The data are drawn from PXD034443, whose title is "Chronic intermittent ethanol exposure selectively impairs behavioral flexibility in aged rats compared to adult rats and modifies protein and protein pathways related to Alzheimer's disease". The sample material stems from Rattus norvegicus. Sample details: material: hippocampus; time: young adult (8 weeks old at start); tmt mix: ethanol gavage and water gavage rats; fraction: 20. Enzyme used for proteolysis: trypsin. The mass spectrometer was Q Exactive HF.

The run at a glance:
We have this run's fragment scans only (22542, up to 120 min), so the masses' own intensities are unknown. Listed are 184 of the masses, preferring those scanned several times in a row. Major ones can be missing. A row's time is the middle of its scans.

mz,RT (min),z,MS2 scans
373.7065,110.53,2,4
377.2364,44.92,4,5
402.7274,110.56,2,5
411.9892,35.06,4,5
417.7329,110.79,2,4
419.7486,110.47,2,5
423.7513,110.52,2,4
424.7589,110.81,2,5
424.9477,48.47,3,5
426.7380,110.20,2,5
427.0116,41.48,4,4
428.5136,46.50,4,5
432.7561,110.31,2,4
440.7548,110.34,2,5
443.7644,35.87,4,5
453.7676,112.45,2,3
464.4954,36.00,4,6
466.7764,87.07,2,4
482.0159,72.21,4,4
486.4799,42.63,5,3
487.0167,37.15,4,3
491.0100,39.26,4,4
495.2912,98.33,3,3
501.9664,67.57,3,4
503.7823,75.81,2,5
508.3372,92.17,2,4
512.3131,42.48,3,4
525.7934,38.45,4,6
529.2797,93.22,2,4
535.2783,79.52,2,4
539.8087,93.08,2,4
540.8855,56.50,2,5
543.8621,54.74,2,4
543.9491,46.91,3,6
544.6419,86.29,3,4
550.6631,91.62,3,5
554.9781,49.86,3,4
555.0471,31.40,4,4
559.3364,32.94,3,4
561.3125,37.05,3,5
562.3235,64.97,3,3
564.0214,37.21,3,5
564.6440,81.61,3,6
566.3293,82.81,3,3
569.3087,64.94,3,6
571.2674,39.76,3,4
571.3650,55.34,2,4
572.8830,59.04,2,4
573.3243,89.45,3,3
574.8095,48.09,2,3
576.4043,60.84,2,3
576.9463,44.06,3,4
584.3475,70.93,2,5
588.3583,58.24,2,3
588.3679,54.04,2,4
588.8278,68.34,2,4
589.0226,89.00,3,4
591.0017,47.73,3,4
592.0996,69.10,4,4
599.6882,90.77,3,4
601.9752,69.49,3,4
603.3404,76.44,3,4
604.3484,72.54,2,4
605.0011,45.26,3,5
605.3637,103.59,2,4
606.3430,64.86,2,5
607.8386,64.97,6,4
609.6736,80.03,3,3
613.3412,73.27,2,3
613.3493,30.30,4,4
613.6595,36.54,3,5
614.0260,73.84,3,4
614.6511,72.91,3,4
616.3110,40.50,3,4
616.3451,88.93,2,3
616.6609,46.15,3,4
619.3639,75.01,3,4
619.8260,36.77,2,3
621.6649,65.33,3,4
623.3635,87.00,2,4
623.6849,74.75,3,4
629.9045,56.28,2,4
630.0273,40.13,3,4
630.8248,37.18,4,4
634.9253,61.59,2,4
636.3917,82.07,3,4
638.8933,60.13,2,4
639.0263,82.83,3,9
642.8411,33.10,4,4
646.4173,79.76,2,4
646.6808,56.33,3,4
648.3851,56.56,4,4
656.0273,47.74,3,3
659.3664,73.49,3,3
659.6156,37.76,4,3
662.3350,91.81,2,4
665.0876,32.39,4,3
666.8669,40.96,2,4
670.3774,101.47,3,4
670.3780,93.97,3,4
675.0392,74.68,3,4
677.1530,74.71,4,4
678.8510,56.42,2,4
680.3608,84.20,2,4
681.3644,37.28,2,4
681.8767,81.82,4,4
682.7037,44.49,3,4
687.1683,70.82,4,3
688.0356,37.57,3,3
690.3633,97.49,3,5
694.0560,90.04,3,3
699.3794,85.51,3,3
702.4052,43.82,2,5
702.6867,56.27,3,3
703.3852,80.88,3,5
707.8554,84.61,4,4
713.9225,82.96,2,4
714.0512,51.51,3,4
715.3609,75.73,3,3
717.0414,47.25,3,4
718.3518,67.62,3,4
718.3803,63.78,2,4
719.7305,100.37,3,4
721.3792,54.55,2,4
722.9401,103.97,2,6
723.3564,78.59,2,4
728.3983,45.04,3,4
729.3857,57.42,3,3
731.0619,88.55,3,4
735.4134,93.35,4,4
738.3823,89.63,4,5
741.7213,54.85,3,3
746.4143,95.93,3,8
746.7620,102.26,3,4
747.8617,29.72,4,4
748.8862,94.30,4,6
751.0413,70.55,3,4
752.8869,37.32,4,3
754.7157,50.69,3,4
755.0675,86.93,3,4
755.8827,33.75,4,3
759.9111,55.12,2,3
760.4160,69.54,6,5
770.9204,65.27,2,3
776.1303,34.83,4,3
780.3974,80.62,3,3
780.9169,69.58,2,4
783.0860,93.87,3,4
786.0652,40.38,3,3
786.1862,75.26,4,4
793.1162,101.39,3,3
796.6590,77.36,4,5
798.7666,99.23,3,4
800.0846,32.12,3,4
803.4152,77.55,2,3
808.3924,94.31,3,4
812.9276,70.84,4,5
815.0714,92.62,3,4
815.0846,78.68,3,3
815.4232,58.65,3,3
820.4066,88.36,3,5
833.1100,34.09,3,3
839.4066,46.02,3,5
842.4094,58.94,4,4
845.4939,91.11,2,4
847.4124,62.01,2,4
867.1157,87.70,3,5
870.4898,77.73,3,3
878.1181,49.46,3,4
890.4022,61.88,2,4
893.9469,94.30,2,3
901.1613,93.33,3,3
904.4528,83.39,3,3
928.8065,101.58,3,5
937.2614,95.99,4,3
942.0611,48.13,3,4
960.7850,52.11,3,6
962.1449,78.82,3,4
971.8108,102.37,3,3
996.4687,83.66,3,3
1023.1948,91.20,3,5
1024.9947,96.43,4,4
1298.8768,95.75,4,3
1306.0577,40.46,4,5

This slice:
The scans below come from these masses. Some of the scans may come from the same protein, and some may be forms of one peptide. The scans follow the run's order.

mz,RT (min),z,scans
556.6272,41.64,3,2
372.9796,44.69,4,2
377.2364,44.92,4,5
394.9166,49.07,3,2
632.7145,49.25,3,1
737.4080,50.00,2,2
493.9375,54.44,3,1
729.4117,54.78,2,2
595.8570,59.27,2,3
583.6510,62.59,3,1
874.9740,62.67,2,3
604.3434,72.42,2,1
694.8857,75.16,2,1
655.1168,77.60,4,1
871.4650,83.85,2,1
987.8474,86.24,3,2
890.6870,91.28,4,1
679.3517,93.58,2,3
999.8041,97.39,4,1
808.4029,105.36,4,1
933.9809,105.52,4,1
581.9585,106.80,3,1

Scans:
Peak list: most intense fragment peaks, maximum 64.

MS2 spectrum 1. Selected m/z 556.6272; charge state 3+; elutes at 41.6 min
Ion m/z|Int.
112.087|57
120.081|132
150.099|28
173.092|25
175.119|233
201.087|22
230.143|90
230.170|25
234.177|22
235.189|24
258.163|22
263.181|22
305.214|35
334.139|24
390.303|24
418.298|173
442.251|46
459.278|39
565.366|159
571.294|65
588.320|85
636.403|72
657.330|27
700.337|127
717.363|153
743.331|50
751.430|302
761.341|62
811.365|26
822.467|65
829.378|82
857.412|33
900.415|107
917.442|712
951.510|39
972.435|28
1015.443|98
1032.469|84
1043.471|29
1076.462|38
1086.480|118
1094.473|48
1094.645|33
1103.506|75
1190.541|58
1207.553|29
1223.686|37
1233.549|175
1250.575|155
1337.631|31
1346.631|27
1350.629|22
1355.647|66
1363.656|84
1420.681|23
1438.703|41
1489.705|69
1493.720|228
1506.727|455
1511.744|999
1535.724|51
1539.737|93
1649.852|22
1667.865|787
Rank 1: [+304.2071]-LFADAEEEQRR
Conf.: 99%
Protein: Vesicle-fusing ATPase (Nsf, Q9QUL6)
Explained peaks: imm R-NH3 (112.09); imm F (120.08); internal AE-CO (173.09); y1 (175.12); internal AE (201.09); y3²⁺ (230.14); intact tag (305.21); internal FAD (334.14); a1 (390.30); b1 (418.30); y3-NH3 (442.25); y3 (459.28); b2 (565.37); y4-NH3 (571.29); y4 (588.32); b3 (636.40); y5-NH3 (700.34); y5 (717.36); b4 (751.43); b5 (822.47); y6-NH3 (829.38); y7-NH3 (900.42); y7 (917.44); b6 (951.51); y8-NH3 (1015.44); y8 (1032.47); y9-NH3 (1086.48); y9 (1103.51); y10-NH3 (1233.55); y10 (1250.58); precursor (1667.87)

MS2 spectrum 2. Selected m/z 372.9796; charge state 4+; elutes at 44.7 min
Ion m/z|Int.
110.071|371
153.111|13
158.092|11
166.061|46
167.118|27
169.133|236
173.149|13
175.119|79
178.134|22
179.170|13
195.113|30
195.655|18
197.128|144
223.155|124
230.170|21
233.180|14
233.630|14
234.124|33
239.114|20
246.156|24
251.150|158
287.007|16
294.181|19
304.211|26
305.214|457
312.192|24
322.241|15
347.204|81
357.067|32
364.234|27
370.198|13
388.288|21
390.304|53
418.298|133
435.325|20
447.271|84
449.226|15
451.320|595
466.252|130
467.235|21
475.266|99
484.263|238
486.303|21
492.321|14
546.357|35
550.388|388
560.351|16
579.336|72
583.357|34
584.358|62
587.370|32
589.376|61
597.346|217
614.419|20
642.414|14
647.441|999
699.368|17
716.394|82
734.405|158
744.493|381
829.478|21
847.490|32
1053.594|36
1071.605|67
Rank 1: [+304.2071]-LQ[-17.0265]ILHIHTAR
Conf.: 55%
Protein: Vesicle-fusing ATPase (Nsf, Q9QUL6), if the peptide is right
Explained peaks: imm H (110.07); y1-NH3 (158.09); y1 (175.12); y4-H2O²⁺ (233.63); y4-NH3²⁺ (234.12); y2 (246.16); intact tag (305.21); y3 (347.20); internal ILH (364.23); a1 (390.30); b1 (418.30); y4-H2O (466.25); y4-NH3 (467.24); internal Q[-17.0265]ILH (475.27); y4 (484.26); y5-H2O (579.34); y5 (597.35); a3 (614.42); b3 (642.41); y6-H2O (716.39); y6 (734.41); y7-H2O (829.48); y7 (847.49); y9-H2O (1053.59); y9 (1071.61)

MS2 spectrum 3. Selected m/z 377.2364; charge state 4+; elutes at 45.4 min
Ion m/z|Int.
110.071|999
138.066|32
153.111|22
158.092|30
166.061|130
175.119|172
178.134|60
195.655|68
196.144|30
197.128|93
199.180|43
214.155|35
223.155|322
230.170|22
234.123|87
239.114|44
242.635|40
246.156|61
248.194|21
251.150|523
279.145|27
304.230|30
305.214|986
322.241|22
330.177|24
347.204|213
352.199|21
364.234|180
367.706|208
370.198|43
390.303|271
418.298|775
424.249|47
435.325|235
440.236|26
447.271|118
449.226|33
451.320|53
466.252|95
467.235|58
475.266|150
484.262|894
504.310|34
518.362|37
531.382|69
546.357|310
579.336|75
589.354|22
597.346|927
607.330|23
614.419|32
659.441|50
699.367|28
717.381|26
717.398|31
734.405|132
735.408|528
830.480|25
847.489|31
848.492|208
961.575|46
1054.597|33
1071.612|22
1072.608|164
Rank 1: [+304.2071]-LQILHIHTAR
Conf.: 99%
Protein: Vesicle-fusing ATPase (Nsf, Q9QUL6)
Explained peaks: imm H (110.07); y1-NH3 (158.09); y1 (175.12); internal LH-CO (223.16); y4-NH3²⁺ (234.12); internal HT (239.11); y4²⁺ (242.64); y2 (246.16); internal LH (251.15); intact tag (305.21); y3-NH3 (330.18); y3 (347.20); internal IHT (352.20); internal ILH (364.23); y6²⁺ (367.71); a1 (390.30); b1 (418.30); y7²⁺ (424.25); y4-H2O (466.25); y4-NH3 (467.24); y4 (484.26); a2 (518.36); b2 (546.36); y5-H2O (579.34); y5 (597.35); b3 (659.44); y6-NH3 (717.38); y6 (734.41); y7 (847.49); y9-NH3 (1071.61)

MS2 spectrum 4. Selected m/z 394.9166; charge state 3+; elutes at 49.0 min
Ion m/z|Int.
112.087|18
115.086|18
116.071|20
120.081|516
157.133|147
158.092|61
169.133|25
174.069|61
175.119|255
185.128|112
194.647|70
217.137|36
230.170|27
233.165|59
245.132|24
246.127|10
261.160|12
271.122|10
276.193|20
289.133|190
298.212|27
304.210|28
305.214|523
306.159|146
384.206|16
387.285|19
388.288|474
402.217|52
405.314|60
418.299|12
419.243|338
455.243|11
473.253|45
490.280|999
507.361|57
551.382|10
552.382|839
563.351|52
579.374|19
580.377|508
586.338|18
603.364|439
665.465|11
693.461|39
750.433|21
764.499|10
Rank 1: K[+304.2071]FLALMR
Conf.: 95%
Protein: Vesicle-fusing ATPase (Nsf, Q9QUL6)
Explained peaks: imm R-NH3 (112.09); imm F (120.08); internal LA-CO (157.13); y1-NH3 (158.09); y1 (175.12); internal LA (185.13); internal LM-CO (217.14); internal FL-CO (233.17); internal LM (245.13); internal FL (261.16); y2-NH3 (289.13); internal LAL (298.21); intact tag (305.21); y2 (306.16); y3-NH3 (402.22); a1 (405.31); y3 (419.24); y4-NH3 (473.25); y4 (490.28); a2 (552.38); b2-NH3 (563.35); b2 (580.38); y5-NH3 (586.34); y5 (603.36); a3 (665.47); b3 (693.46); y6 (750.43); b4 (764.50)

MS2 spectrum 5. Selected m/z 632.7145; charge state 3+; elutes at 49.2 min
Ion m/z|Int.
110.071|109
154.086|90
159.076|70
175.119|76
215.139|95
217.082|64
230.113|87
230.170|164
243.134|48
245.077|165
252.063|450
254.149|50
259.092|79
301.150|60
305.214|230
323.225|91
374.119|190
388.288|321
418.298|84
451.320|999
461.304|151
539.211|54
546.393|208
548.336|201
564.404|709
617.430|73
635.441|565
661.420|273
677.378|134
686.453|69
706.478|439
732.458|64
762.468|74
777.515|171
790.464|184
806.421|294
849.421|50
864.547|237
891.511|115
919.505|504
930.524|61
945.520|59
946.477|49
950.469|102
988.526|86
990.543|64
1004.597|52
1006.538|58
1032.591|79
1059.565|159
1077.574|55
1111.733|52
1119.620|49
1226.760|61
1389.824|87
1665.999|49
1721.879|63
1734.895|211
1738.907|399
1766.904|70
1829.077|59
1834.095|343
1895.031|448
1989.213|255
Rank 1: LK[+304.2071]DEEISAAAIK[+304.2071]
Conf.: 99%
Protein: Rho-associated protein kinase 2 (Rock2, Q62868)
Explained peaks: internal SAA (230.11); internal SAAA (301.15); intact tag (305.21); internal DEE (374.12); y1 (451.32); b2 (546.39); y2 (564.40); y3-H2O (617.43); y3 (635.44); b3 (661.42); internal K[+304.2071]DE (677.38); y4 (706.48); a4 (762.47); y5 (777.52); b4 (790.46); internal K[+304.2071]DEE (806.42); y6 (864.55); a5 (891.51); b5 (919.51); a6 (1004.60); b6 (1032.59); b7 (1119.62)

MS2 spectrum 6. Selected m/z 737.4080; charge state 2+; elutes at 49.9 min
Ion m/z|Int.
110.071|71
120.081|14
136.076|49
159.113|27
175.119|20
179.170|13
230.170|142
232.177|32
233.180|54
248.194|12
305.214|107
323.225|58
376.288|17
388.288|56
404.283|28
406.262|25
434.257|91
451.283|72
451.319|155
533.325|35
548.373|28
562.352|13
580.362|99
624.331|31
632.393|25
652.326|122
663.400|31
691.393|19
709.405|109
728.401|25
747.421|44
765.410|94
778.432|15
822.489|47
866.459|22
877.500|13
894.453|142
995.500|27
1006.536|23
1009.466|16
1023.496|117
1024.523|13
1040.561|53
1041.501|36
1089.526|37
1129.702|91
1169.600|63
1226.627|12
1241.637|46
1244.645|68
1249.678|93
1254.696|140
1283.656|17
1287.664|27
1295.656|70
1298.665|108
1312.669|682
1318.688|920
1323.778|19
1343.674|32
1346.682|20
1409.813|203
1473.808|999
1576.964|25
Rank 1: [+304.2071]-VEVDM[+15.9949]EK[+304.2071]
Conf.: 90%
Protein: Vesicle-fusing ATPase (Nsf, Q9QUL6) (or a close relative)
Explained peaks: intact tag (305.21); a1 (376.29); b1 (404.28); y1 (451.32); b2 (533.33); y2-H2O (562.35); y2 (580.36); b3 (632.39); y3-CH4SO (663.40); precursor-H2O²⁺ (728.40); b4 (747.42); a5 (866.46); y5-CH4SO (877.50); b5 (894.45); a6 (995.50); y6-CH4SO (1006.54); b6 (1023.50); precursor (1473.81)

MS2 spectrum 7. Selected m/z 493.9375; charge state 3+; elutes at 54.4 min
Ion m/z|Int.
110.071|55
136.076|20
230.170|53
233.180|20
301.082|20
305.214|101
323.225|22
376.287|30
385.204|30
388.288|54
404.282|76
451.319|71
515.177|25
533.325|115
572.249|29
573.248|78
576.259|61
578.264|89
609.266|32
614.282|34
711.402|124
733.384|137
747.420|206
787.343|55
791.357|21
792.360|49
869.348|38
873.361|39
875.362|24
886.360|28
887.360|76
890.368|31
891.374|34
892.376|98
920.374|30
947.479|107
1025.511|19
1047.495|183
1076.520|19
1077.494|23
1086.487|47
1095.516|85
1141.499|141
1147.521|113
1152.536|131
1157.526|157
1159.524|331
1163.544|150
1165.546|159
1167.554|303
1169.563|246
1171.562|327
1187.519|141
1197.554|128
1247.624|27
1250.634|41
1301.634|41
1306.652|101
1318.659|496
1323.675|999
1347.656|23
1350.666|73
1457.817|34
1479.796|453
Rank 1: [+304.2071]-VEVDMEK[+304.2071] and a sodium ion in place of a proton (+21.982 Da), position not fixed by the fragments
Conf.: 40%
Protein: Vesicle-fusing ATPase (Nsf, Q9QUL6) (or a close relative), if the peptide is right
Explained peaks: intact tag (305.21); a1 (376.29); b1 (404.28); y1 (451.32); b2 (533.33); y3 (711.40); y5 (947.48); y6 (1076.52); precursor (1479.80)

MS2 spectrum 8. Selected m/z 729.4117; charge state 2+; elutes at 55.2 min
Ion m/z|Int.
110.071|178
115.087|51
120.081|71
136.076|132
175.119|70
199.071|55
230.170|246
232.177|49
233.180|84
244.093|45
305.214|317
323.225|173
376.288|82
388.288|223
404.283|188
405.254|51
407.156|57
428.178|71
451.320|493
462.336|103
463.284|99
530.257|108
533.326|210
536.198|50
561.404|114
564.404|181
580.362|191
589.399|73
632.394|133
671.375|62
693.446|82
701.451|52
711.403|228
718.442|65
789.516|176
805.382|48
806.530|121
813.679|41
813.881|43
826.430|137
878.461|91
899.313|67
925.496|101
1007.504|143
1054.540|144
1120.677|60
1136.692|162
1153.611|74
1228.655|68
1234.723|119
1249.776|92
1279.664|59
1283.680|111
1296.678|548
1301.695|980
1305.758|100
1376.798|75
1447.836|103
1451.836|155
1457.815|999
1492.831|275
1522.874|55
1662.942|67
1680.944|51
Against scan 6, this peptide measures about 15.99 Da lighter. Shared peaks include that scan's b1, b2, b3, y1 and y2. Moved by the same mass: that scan's b5 to 878.46, b6 to 1007.50.
Rank 1: [+304.2071]-VEVDMEK[+304.2071]
Conf.: 99%
Protein: Vesicle-fusing ATPase (Nsf, Q9QUL6) (or a close relative)
Explained peaks: intact tag (305.21); a1 (376.29); b1 (404.28); y1 (451.32); b2 (533.33); y2 (580.36); b3 (632.39); y3 (711.40); y4 (826.43); b5 (878.46); y5 (925.50); b6 (1007.50); y6 (1054.54); precursor (1457.82)

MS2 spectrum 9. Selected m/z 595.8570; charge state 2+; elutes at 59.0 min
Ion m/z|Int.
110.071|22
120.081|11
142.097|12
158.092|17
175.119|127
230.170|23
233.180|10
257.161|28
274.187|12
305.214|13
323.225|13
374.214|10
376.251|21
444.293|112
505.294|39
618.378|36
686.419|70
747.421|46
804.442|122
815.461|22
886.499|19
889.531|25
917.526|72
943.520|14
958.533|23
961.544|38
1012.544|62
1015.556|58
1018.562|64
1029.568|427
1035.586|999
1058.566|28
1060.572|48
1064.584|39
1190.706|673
Rank 1: [+304.2071]-AELEGLVR
Conf.: 99%
Protein: Vesicle-fusing ATPase (Nsf, Q9QUL6)
Explained peaks: y1-NH3 (158.09); y1 (175.12); y2-NH3 (257.16); y2 (274.19); intact tag (305.21); b1 (376.25); y4 (444.29); b2 (505.29); b3 (618.38); y6 (686.42); b4 (747.42); b5 (804.44); y7 (815.46); a6 (889.53); b6 (917.53); precursor (1190.71)

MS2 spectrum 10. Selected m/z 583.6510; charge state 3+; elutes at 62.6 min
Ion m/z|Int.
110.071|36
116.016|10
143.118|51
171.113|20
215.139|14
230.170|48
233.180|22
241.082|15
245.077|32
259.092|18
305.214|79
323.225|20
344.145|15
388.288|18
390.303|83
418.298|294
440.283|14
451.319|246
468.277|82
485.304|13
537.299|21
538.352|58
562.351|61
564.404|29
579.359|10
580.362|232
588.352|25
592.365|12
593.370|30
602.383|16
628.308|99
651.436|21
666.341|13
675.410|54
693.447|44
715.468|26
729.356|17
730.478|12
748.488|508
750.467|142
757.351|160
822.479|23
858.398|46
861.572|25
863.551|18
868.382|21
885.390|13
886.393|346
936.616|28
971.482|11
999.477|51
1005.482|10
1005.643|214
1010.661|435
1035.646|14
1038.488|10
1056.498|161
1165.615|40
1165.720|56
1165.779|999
Rank 1: [+304.2071]-YC[+57.0215]EELGLEK[+304.2071]
Conf.: 99%
Protein: Thrombospondin type-1 domain-containing protein 7A (Thsd7a, F1MA97)
Explained peaks: intact tag (305.21); a1 (440.28); y1 (451.32); b1 (468.28); y2-H2O (562.35); y2 (580.36); b2 (628.31); y3 (693.45); a3 (729.36); y4 (750.47); b3 (757.35); a4 (858.40); y5 (863.55); b4-H2O (868.38); b4 (886.39); a5 (971.48); b5 (999.48); b6-H2O (1038.49); b6 (1056.50)

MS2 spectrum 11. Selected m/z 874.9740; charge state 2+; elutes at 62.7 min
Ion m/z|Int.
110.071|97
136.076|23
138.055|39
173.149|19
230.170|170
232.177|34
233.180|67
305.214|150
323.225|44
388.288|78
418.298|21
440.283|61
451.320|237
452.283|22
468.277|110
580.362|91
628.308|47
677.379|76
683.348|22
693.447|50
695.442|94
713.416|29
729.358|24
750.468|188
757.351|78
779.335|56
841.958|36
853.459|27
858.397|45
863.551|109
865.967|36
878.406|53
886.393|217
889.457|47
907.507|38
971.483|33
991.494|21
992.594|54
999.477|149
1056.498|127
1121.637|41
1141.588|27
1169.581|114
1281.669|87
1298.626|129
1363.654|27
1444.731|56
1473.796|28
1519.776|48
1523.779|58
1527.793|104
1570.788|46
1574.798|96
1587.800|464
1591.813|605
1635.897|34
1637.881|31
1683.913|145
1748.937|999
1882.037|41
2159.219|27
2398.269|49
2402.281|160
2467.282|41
Same neutral mass as scan 10, at another charge and at about the same time. The peaks in common include scan 10's b4, b5, b6, y1, y2, y3, y4 and y5.
Rank 1: [+304.2071]-YC[+57.0215]EELGLEK[+304.2071]
Conf.: 99%
Protein: Thrombospondin type-1 domain-containing protein 7A (Thsd7a, F1MA97)
Explained peaks: imm Y (136.08); intact tag (305.21); a1 (440.28); y1 (451.32); b1 (468.28); y2 (580.36); b2 (628.31); y3 (693.45); a3 (729.36); y4 (750.47); b3 (757.35); a4 (858.40); y5 (863.55); precursor-H2O²⁺ (865.97); b4 (886.39); a5 (971.48); y6 (992.59); b5 (999.48); b6 (1056.50); y7 (1121.64); a7 (1141.59); b7 (1169.58); y8 (1281.67); b8 (1298.63); precursor (1748.94)

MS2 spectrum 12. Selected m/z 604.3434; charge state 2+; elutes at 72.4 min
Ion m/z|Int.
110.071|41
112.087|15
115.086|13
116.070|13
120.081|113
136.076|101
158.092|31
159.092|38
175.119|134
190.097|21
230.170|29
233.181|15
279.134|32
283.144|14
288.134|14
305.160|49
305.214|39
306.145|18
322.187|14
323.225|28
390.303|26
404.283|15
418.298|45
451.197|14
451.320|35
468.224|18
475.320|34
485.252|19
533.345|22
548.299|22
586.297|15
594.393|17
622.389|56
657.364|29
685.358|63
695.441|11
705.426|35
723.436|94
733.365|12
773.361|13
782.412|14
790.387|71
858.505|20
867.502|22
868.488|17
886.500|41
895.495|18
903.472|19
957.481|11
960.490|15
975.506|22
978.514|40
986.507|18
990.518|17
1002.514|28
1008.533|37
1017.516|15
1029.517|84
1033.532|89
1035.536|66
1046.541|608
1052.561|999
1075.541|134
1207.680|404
Rank 1: [+304.2071]-IGFTYFR
Conf.: 99%
Protein: Rho-associated protein kinase 2 (Rock2, Q62868)
Explained peaks: imm R-NH3 (112.09); imm F (120.08); imm Y (136.08); y1-NH3 (158.09); y1 (175.12); internal GFT-H2O (288.13); y2-NH3 (305.16); intact tag (305.21); internal GFT (306.15); y2 (322.19); a1 (390.30); b1 (418.30); y3-NH3 (468.22); b2 (475.32); y3 (485.25); y4 (586.30); a3 (594.39); b3 (622.39); a4 (695.44); b4-H2O (705.43); b4 (723.44); y5 (733.37); y6-NH3 (773.36); y6 (790.39); a5 (858.51); b5-H2O (868.49); b5 (886.50); precursor (1207.68)

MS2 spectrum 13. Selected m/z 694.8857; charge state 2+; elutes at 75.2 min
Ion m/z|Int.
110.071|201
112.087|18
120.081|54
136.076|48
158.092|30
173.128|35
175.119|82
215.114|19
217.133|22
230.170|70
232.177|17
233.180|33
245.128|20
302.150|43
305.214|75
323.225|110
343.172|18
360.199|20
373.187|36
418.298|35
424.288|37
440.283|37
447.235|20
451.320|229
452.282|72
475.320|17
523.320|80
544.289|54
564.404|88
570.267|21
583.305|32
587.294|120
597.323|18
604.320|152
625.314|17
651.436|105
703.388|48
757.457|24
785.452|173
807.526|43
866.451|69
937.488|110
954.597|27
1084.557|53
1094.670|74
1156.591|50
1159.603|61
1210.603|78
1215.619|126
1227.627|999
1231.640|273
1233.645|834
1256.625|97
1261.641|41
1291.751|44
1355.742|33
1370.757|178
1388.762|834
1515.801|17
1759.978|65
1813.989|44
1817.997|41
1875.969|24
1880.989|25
Rank 1: [+304.2071]-FAYVPFGAGR
Conf.: 99%
Protein: Lanosterol 14-alpha demethylase (Cyp51a1, Q64654)
Explained peaks: imm R-NH3 (112.09); imm F (120.08); imm Y (136.08); y1-NH3 (158.09); y1 (175.12); y2-NH3 (215.11); intact tag (305.21); y4-NH3 (343.17); y4 (360.20); a1 (424.29); b1 (452.28); b2 (523.32); y6-NH3 (587.29); y6 (604.32); y7 (703.39); a4 (757.46); b4 (785.45); y8 (866.45); y9 (937.49); precursor (1388.76)

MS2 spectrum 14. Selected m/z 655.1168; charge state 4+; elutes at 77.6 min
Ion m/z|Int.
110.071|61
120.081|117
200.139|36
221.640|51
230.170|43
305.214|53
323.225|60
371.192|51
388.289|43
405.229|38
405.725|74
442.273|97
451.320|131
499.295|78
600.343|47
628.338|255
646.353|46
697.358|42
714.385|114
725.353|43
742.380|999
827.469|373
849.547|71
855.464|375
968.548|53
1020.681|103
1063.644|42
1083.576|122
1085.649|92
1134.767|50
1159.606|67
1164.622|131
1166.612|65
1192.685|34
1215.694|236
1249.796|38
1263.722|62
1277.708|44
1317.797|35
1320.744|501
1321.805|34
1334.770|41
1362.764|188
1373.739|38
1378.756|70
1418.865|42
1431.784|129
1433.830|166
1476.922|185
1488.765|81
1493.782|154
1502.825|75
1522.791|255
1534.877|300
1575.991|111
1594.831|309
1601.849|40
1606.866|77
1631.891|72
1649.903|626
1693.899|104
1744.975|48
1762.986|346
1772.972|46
Rank 1: [+304.2071]-HGENIIDTLGAEVDRLEK[+304.2071]
Conf.: 99%
Protein: Proton-coupled zinc antiporter SLC30A9, mitochondrial (Slc30a9, A0A8I5ZUD8)
Explained peaks: imm H (110.07); b1²⁺ (221.64); intact tag (305.21); internal LGAE (371.19); b1 (442.27); y1 (451.32); b2 (499.30); a3 (600.34); b3 (628.34); a4 (714.39); b4-NH3 (725.35); b4 (742.38); a5 (827.47); y4 (849.55); b5 (855.46); b6 (968.55); y6 (1063.64); b7 (1083.58); b8-H2O (1166.61); y7 (1192.69); y8 (1263.72); y9 (1320.74); y10 (1433.83); y11 (1534.88); y12-H2O (1631.89); y12 (1649.90); y13-H2O (1744.98); y13 (1762.99)

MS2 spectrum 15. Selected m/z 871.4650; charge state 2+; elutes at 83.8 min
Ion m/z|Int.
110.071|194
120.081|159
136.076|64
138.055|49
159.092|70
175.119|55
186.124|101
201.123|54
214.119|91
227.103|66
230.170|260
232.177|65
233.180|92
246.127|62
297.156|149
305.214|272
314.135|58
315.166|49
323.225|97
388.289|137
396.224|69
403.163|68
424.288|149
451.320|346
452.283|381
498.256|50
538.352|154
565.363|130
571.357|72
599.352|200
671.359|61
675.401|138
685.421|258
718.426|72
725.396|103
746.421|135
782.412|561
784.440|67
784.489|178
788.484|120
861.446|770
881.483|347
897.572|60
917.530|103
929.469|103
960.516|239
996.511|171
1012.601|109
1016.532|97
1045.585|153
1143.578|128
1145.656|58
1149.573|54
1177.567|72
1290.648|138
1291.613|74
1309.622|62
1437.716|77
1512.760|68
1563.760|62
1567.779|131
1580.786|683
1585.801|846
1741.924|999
Rank 1: [+304.2071]-FFFDVGC[+57.0215]NK[+304.2071]
Conf.: 99%
Protein: Transcriptional regulator protein Pur-beta (Purb, Q68A21)
Explained peaks: imm F (120.08); intact tag (305.21); a1 (424.29); y1 (451.32); b1 (452.28); y2 (565.36); a2 (571.36); b2 (599.35); a3 (718.43); y3 (725.40); b3 (746.42); y4 (782.41); b4 (861.45); y5 (881.48); b5 (960.52); y6 (996.51); y7 (1143.58); a7 (1149.57); b7 (1177.57); y8 (1290.65); b8 (1291.61); precursor (1741.92)

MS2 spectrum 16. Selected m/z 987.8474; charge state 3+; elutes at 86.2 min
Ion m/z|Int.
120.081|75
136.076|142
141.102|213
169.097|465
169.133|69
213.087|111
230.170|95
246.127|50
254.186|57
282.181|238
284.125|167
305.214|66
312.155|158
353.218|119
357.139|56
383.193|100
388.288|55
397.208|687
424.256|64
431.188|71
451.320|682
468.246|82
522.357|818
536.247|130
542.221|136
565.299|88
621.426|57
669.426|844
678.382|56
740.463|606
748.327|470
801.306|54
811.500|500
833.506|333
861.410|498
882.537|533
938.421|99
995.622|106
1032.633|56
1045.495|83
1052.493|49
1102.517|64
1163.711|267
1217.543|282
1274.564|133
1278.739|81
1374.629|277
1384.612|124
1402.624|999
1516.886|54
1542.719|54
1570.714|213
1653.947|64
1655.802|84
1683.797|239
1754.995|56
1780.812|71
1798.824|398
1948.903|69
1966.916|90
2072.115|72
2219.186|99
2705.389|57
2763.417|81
Rank 1: DYTRPDLPSGDGQPALDPAIAAAFAK[+304.2071]
Conf.: 99%
Protein: Polypyrimidine tract-binding protein 2 (Ptbp2, Q66H20)
Explained peaks: imm F (120.08); imm Y (136.08); internal PA-CO (141.10); internal PA (169.10); internal PD (213.09); internal PAL (282.18); internal DPA (284.13); intact tag (305.21); internal PAIA (353.22); internal PSGD (357.14); internal PALD (397.21); internal PAIAA (424.26); y1 (451.32); y2 (522.36); b4 (536.25); internal PSGDGQ (542.22); internal PALDPA (565.30); y3 (669.43); y4 (740.46); b6 (748.33); y5 (811.50); b7 (861.41); y6 (882.54); y7 (995.62); b9 (1045.50); b10 (1102.52); y9 (1163.71); b11 (1217.54); b12 (1274.56); y10 (1278.74); a13 (1374.63); b13-H2O (1384.61); b13 (1402.62); a15 (1542.72); b15 (1570.71); a16 (1655.80); b16 (1683.80); b17-H2O (1780.81); b17 (1798.82); b19-H2O (1948.90); b19 (1966.92)

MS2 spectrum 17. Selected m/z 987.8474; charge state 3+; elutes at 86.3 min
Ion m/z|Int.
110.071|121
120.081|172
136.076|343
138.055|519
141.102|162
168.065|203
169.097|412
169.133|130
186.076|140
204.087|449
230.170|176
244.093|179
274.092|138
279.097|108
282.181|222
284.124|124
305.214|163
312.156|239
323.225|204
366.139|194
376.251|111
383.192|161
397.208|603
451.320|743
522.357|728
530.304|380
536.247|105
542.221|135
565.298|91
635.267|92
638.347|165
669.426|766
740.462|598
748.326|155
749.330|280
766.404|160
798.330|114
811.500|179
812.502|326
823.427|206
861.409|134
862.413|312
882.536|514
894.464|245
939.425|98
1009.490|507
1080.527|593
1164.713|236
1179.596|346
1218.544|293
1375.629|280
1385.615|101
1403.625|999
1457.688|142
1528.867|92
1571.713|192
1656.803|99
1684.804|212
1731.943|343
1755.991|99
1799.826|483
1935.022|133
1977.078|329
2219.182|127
Same precursor as scan 16 and at about the same time. Shared peaks include that scan's b6, b7, y1, y2, y3, y4, y5 and y6.
Rank 1: DYTRPDLPSGDGQPALDPAIAAAFAK[+304.2071]
Conf.: 90%
Protein: Polypyrimidine tract-binding protein 2 (Ptbp2, Q66H20)
Explained peaks: imm F (120.08); imm Y (136.08); b2 (279.10); internal PAL (282.18); internal DPA (284.12); intact tag (305.21); internal PALD (397.21); y1 (451.32); y2 (522.36); b4 (536.25); internal PSGDGQ (542.22); internal PALDPA (565.30); y3 (669.43); y4 (740.46); b6 (748.33); y5 (811.50); b7 (861.41); y6 (882.54)

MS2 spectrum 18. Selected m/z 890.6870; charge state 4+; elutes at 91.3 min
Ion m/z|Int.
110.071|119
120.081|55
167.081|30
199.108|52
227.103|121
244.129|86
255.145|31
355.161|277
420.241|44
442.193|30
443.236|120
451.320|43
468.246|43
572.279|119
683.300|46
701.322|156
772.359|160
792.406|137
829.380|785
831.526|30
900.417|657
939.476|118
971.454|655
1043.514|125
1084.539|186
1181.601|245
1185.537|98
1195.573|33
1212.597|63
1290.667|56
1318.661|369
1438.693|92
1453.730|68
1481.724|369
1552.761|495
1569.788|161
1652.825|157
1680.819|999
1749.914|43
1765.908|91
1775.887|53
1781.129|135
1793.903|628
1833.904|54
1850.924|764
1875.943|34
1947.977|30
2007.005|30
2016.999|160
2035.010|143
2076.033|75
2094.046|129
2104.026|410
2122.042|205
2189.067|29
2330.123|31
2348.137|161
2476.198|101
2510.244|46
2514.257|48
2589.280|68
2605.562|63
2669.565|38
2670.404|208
Rank 1: [+304.2071]-DSLGDFIEHYAQLGPSSPEQLAAGAEEGGGPR
Conf.: 99%
Protein: Transcriptional regulator protein Pur-beta (Purb, Q68A21)
Explained peaks: imm H (110.07); imm F (120.08); internal PE-CO (199.11); internal PE (227.10); y2-NH3 (255.15); internal PEQ (355.16); b1 (420.24); internal SPEQ (442.19); y5 (443.24); internal PEQL (468.25); y6 (572.28); y7 (701.32); y8 (772.36); b5 (792.41); y9 (829.38); y10 (900.42); b6 (939.48); y11 (971.45); y12 (1084.54); b8 (1181.60); y13-NH3 (1195.57); y13 (1212.60); a9 (1290.67); b9 (1318.66); y15 (1438.69); a10 (1453.73); b10 (1481.72); b11 (1552.76); a12 (1652.83); b12 (1680.82); a13 (1765.91); b13-H2O (1775.89); b13 (1793.90); b14-NH3 (1833.90); b14 (1850.92); b15 (1947.98); a16 (2007.01); b16-H2O (2017.00); b16 (2035.01); a17 (2094.05); b17-H2O (2104.03); b17 (2122.04); b19-H2O (2330.12); b19 (2348.14); b20 (2476.20); b21 (2589.28)

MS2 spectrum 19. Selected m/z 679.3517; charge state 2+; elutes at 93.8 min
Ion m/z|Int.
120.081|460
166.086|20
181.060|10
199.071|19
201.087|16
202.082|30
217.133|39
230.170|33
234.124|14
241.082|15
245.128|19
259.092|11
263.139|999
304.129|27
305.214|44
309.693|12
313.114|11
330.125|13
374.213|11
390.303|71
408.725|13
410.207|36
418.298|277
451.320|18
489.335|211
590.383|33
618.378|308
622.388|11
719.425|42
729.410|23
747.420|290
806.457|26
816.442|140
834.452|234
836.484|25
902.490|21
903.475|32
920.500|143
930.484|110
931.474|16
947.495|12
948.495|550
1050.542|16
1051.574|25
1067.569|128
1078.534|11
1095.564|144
Rank 1: [+304.2071]-IAEESNFPF
Conf.: 99%
Protein: Vesicle-fusing ATPase (Nsf, Q9QUL6)
Explained peaks: imm F (120.08); y1 (166.09); internal AE (201.09); internal SN (202.08); internal EE-H2O (241.08); y2-H2O (245.13); internal EE (259.09); y2 (263.14); intact tag (305.21); a1 (390.30); y3 (410.21); b1 (418.30); b2 (489.34); a3 (590.38); b3 (618.38); a4 (719.43); b4-H2O (729.41); b4 (747.42); a5 (806.46); b5-H2O (816.44); b5 (834.45); a6 (920.50); b6-H2O (930.48); b6-NH3 (931.47); b6 (948.50); a7 (1067.57); b7-NH3 (1078.53); b7 (1095.56)

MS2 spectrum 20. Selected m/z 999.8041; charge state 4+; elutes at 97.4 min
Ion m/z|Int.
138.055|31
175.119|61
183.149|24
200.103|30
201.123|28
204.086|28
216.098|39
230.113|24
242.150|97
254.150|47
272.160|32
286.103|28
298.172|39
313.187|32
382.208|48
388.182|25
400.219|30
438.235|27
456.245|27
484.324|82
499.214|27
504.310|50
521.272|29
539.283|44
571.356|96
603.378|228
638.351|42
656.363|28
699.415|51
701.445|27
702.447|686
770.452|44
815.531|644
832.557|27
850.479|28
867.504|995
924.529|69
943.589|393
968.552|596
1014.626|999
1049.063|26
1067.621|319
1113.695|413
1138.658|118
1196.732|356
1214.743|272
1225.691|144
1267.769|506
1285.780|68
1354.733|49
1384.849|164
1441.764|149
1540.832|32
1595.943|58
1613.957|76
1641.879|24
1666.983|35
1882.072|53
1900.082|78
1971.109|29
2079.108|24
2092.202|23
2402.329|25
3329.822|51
Rank 1: [+304.2071]-AQVVLQAVTAVQTANTPLSGTTVSESAVTPAQSPVLR
Conf.: 99%
Protein: Polypyrimidine tract-binding protein 2 (Ptbp2, Q66H20)
Explained peaks: y1 (175.12); internal QA (200.10); internal VT (201.12); internal NT (216.10); internal QT (230.11); internal LQ (242.15); internal AVT-H2O (254.15); internal AVT (272.16); internal LQA (313.19); internal TANT (388.18); internal QAVT (400.22); internal PLSGT (456.25); y4 (484.32); b2 (504.31); y5 (571.36); b3 (603.38); y6 (699.42); b4 (702.45); y7 (770.45); b5 (815.53); y8-NH3 (850.48); y8 (867.50); b6 (943.59); y9 (968.55); b7 (1014.63); y21²⁺ (1049.06); y10 (1067.62); b8 (1113.70); y11 (1138.66); b9-H2O (1196.73); b9 (1214.74); y12 (1225.69); b10-H2O (1267.77); b10 (1285.78); y13 (1354.73); b11 (1384.85); y14 (1441.76); y15 (1540.83); b13-H2O (1595.94); b13 (1613.96); y16 (1641.88); b14-H2O (1666.98); b16-H2O (1882.07); b16 (1900.08); y21-H2O (2079.11); b18-H2O (2092.20)

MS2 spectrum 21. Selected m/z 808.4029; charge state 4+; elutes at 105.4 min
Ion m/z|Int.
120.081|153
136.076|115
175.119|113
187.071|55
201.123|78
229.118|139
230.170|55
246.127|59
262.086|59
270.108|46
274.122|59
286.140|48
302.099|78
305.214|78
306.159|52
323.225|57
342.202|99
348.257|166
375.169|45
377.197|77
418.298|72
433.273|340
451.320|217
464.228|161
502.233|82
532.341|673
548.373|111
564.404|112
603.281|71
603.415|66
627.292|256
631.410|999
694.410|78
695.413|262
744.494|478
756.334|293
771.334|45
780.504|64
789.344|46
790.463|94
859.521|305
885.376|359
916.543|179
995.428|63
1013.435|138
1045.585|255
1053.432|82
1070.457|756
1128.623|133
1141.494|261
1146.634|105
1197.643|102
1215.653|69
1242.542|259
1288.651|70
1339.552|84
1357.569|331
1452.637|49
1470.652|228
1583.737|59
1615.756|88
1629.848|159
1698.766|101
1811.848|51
Rank 1: [+304.2071]-QVVIDGETC[+57.0215]LLDILDTAGQEEYSAMR
Conf.: 99%
Protein: GTPase KRas (Kras, P08644) (or a close relative)
Explained peaks: imm Y (136.08); y1 (175.12); internal GE (187.07); internal ID-CO (201.12); internal ID (229.12); internal C[+57.0215]L-CO (246.13); internal TC[+57.0215] (262.09); internal C[+57.0215]L (274.12); internal IDG (286.14); internal DGE (302.10); intact tag (305.21); y2 (306.16); internal LLD (342.20); internal TC[+57.0215]L (375.17); y3 (377.20); b1 (433.27); y4 (464.23); internal C[+57.0215]LLD (502.23); b2 (532.34); a3 (603.42); y5 (627.29); b3 (631.41); b4 (744.49); y6 (756.33); b5 (859.52); y7 (885.38); b6 (916.54); y8-H2O (995.43); y8 (1013.44); b7 (1045.59); y9-NH3 (1053.43); y9 (1070.46); b8-H2O (1128.62); y10 (1141.49); b8 (1146.63); y11 (1242.54); b9-H2O (1288.65); y12-H2O (1339.55); y12 (1357.57); y13-H2O (1452.64); y13 (1470.65); y14 (1583.74); b12-H2O (1629.85); y15 (1698.77); y16 (1811.85)

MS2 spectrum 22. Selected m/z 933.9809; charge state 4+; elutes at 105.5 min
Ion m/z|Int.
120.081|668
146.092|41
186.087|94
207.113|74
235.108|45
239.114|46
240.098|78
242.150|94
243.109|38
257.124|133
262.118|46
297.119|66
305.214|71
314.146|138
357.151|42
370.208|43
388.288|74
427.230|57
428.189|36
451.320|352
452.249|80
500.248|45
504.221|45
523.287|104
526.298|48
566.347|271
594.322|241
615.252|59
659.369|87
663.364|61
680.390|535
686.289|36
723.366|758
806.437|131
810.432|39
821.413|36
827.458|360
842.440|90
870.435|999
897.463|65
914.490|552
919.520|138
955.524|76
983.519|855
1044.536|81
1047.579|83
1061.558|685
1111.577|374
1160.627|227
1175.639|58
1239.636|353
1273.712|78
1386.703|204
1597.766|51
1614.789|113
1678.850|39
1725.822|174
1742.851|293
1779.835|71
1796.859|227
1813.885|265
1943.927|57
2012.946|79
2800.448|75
Rank 1: [+304.2071]-M[+15.9949]AAEFIQQFNNQAFSVGQQLVFSFNDK[+304.2071]
Conf.: 99%
Protein: a variant or close relative of Vesicle-fusing ATPase (Nsf, Q9QUL6)
Explained peaks: imm F (120.08); internal GQ (186.09); internal FS-CO (207.11); internal FS (235.11); internal IQ (242.15); internal NQ (243.11); internal QQ (257.12); internal FN (262.12); intact tag (305.21); internal NQA (314.15); internal NNQ (357.15); internal IQQ (370.21); internal GQQL (427.23); internal NNQA (428.19); y1 (451.32); b1 (452.25); internal QFNN (504.22); b2 (523.29); y2 (566.35); b3 (594.32); b4-CH4SO (659.37); y3-NH3 (663.36); y3 (680.39); b4 (723.37); b5-CH4SO (806.44); y4-NH3 (810.43); y4 (827.46); a5 (842.44); b5 (870.44); y5-NH3 (897.46); y5 (914.49); b6-CH4SO (919.52); a6 (955.52); b6 (983.52); y6-NH3 (1044.54); b7-CH4SO (1047.58); y6 (1061.56); b7 (1111.58); y7 (1160.63); b8-CH4SO (1175.64); b8 (1239.64); y8 (1273.71); b9 (1386.70); b11-NH3 (1597.77); b11 (1614.79); b12-CH4SO (1678.85); b12-NH3 (1725.82); b12 (1742.85); b13-NH3 (1796.86); b13 (1813.89); b14-NH3 (1943.93)

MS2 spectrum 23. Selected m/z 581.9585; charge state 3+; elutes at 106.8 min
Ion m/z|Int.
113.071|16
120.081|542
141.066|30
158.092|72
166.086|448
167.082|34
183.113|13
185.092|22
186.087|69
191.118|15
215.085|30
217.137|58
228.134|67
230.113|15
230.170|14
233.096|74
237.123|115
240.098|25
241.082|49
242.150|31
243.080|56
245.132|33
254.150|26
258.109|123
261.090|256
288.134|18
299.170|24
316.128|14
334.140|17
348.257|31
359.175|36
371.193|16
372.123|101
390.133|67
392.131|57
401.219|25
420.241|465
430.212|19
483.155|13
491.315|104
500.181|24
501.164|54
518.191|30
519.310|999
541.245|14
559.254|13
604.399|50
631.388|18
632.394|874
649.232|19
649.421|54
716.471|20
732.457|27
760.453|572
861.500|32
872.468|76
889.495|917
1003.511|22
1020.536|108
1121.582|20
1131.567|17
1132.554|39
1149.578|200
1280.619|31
Rank 1: [+304.2071]-DVLQEMEMLNAF
Conf.: 99%
Protein: Vesicle-fusing ATPase (Nsf, Q9QUL6)
Explained peaks: imm F (120.08); internal NA-CO (158.09); y1 (166.09); internal NA (186.09); internal ML-CO (217.14); internal LN (228.13); internal QE-CO (230.11); internal EM-CO (233.10); y2 (237.12); internal QE-H2O (240.10); internal LQ (242.15); internal EM-H2O (243.08); internal ML (245.13); internal QE (258.11); internal EM (261.09); internal LNA (299.17); y3-NH3 (334.14); internal MLN (359.18); internal LQE (371.19); internal EME-H2O (372.12); internal EME (390.13); internal MEM (392.13); b1 (420.24); internal MLNA (430.21); a2 (491.32); internal QEME (518.19); b2 (519.31); a3 (604.40); b3 (632.39); a4 (732.46); b4 (760.45); a5 (861.50); b5-NH3 (872.47); b5 (889.50); b6-NH3 (1003.51); b6 (1020.54); a7 (1121.58); b7-H2O (1131.57); b7-NH3 (1132.55); b7 (1149.58); b8 (1280.62)

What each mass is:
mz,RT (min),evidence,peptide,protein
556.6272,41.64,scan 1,[+304.2071]-LFADAEEEQRR,Nsf
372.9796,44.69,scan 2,[+304.2071]-LQ[-17.0265]ILHIHTAR (uncertain),"Nsf, if the peptide is right"
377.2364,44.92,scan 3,[+304.2071]-LQILHIHTAR,Nsf
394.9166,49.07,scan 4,K[+304.2071]FLALMR,Nsf
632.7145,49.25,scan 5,LK[+304.2071]DEEISAAAIK[+304.2071],Rock2
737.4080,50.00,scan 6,[+304.2071]-VEVDM[+15.9949]EK[+304.2071],Nsf (or a close relative)
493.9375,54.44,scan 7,"[+304.2071]-VEVDMEK[+304.2071] plus a sodium ion in place of a proton (+21.982 Da), site not determined (only a guess)","Nsf (or a close relative), if the peptide is right"
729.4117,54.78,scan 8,[+304.2071]-VEVDMEK[+304.2071],Nsf (or a close relative)
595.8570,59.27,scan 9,[+304.2071]-AELEGLVR,Nsf
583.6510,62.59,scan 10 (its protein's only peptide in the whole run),[+304.2071]-YC[+57.0215]EELGLEK[+304.2071],Thsd7a (rests on one peptide)
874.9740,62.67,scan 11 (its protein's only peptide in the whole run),[+304.2071]-YC[+57.0215]EELGLEK[+304.2071],Thsd7a (rests on one peptide)
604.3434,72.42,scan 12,[+304.2071]-IGFTYFR,Rock2
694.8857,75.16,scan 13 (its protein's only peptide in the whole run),[+304.2071]-FAYVPFGAGR,Cyp51a1 (rests on one peptide)
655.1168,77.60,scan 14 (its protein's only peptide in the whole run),[+304.2071]-HGENIIDTLGAEVDRLEK[+304.2071],Slc30a9 (rests on one peptide)
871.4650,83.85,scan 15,[+304.2071]-FFFDVGC[+57.0215]NK[+304.2071],Purb
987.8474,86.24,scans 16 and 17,DYTRPDLPSGDGQPALDPAIAAAFAK[+304.2071],Ptbp2
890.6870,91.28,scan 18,[+304.2071]-DSLGDFIEHYAQLGPSSPEQLAAGAEEGGGPR,Purb
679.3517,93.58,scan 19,[+304.2071]-IAEESNFPF,Nsf
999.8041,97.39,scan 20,[+304.2071]-AQVVLQAVTAVQTANTPLSGTTVSESAVTPAQSPVLR,Ptbp2
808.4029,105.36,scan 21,[+304.2071]-QVVIDGETC[+57.0215]LLDILDTAGQEEYSAMR,Kras (or a close relative)
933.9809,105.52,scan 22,[+304.2071]-M[+15.9949]AAEFIQQFNNQAFSVGQQLVFSFNDK[+304.2071],a variant or close relative of Nsf
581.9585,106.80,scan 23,[+304.2071]-DVLQEMEMLNAF,Nsf

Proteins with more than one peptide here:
- Scans 1, 3, 4, 6, 8, 9, 19, 22 and 23: 8 peptides of Vesicle-fusing ATPase (Nsf, Q9QUL6) or of its close relatives. Scans 2 and 7 may belong here too.
- Scans 5 and 12: 2 peptides of Rho-associated protein kinase 2 (Rock2, Q62868). These scans cover residues 411-417 and 1006-1017 of its 1388 residues.
- Scans 15 and 18: 2 peptides of Transcriptional regulator protein Pur-beta (Purb, Q68A21). These scans cover residues 88-119 and 235-243 of its 315 residues.
- Scans 16, 17 and 20: 2 peptides of Polypyrimidine tract-binding protein 2 (Ptbp2, Q66H20). These scans cover residues 146-182 and 271-296 of its 531 residues.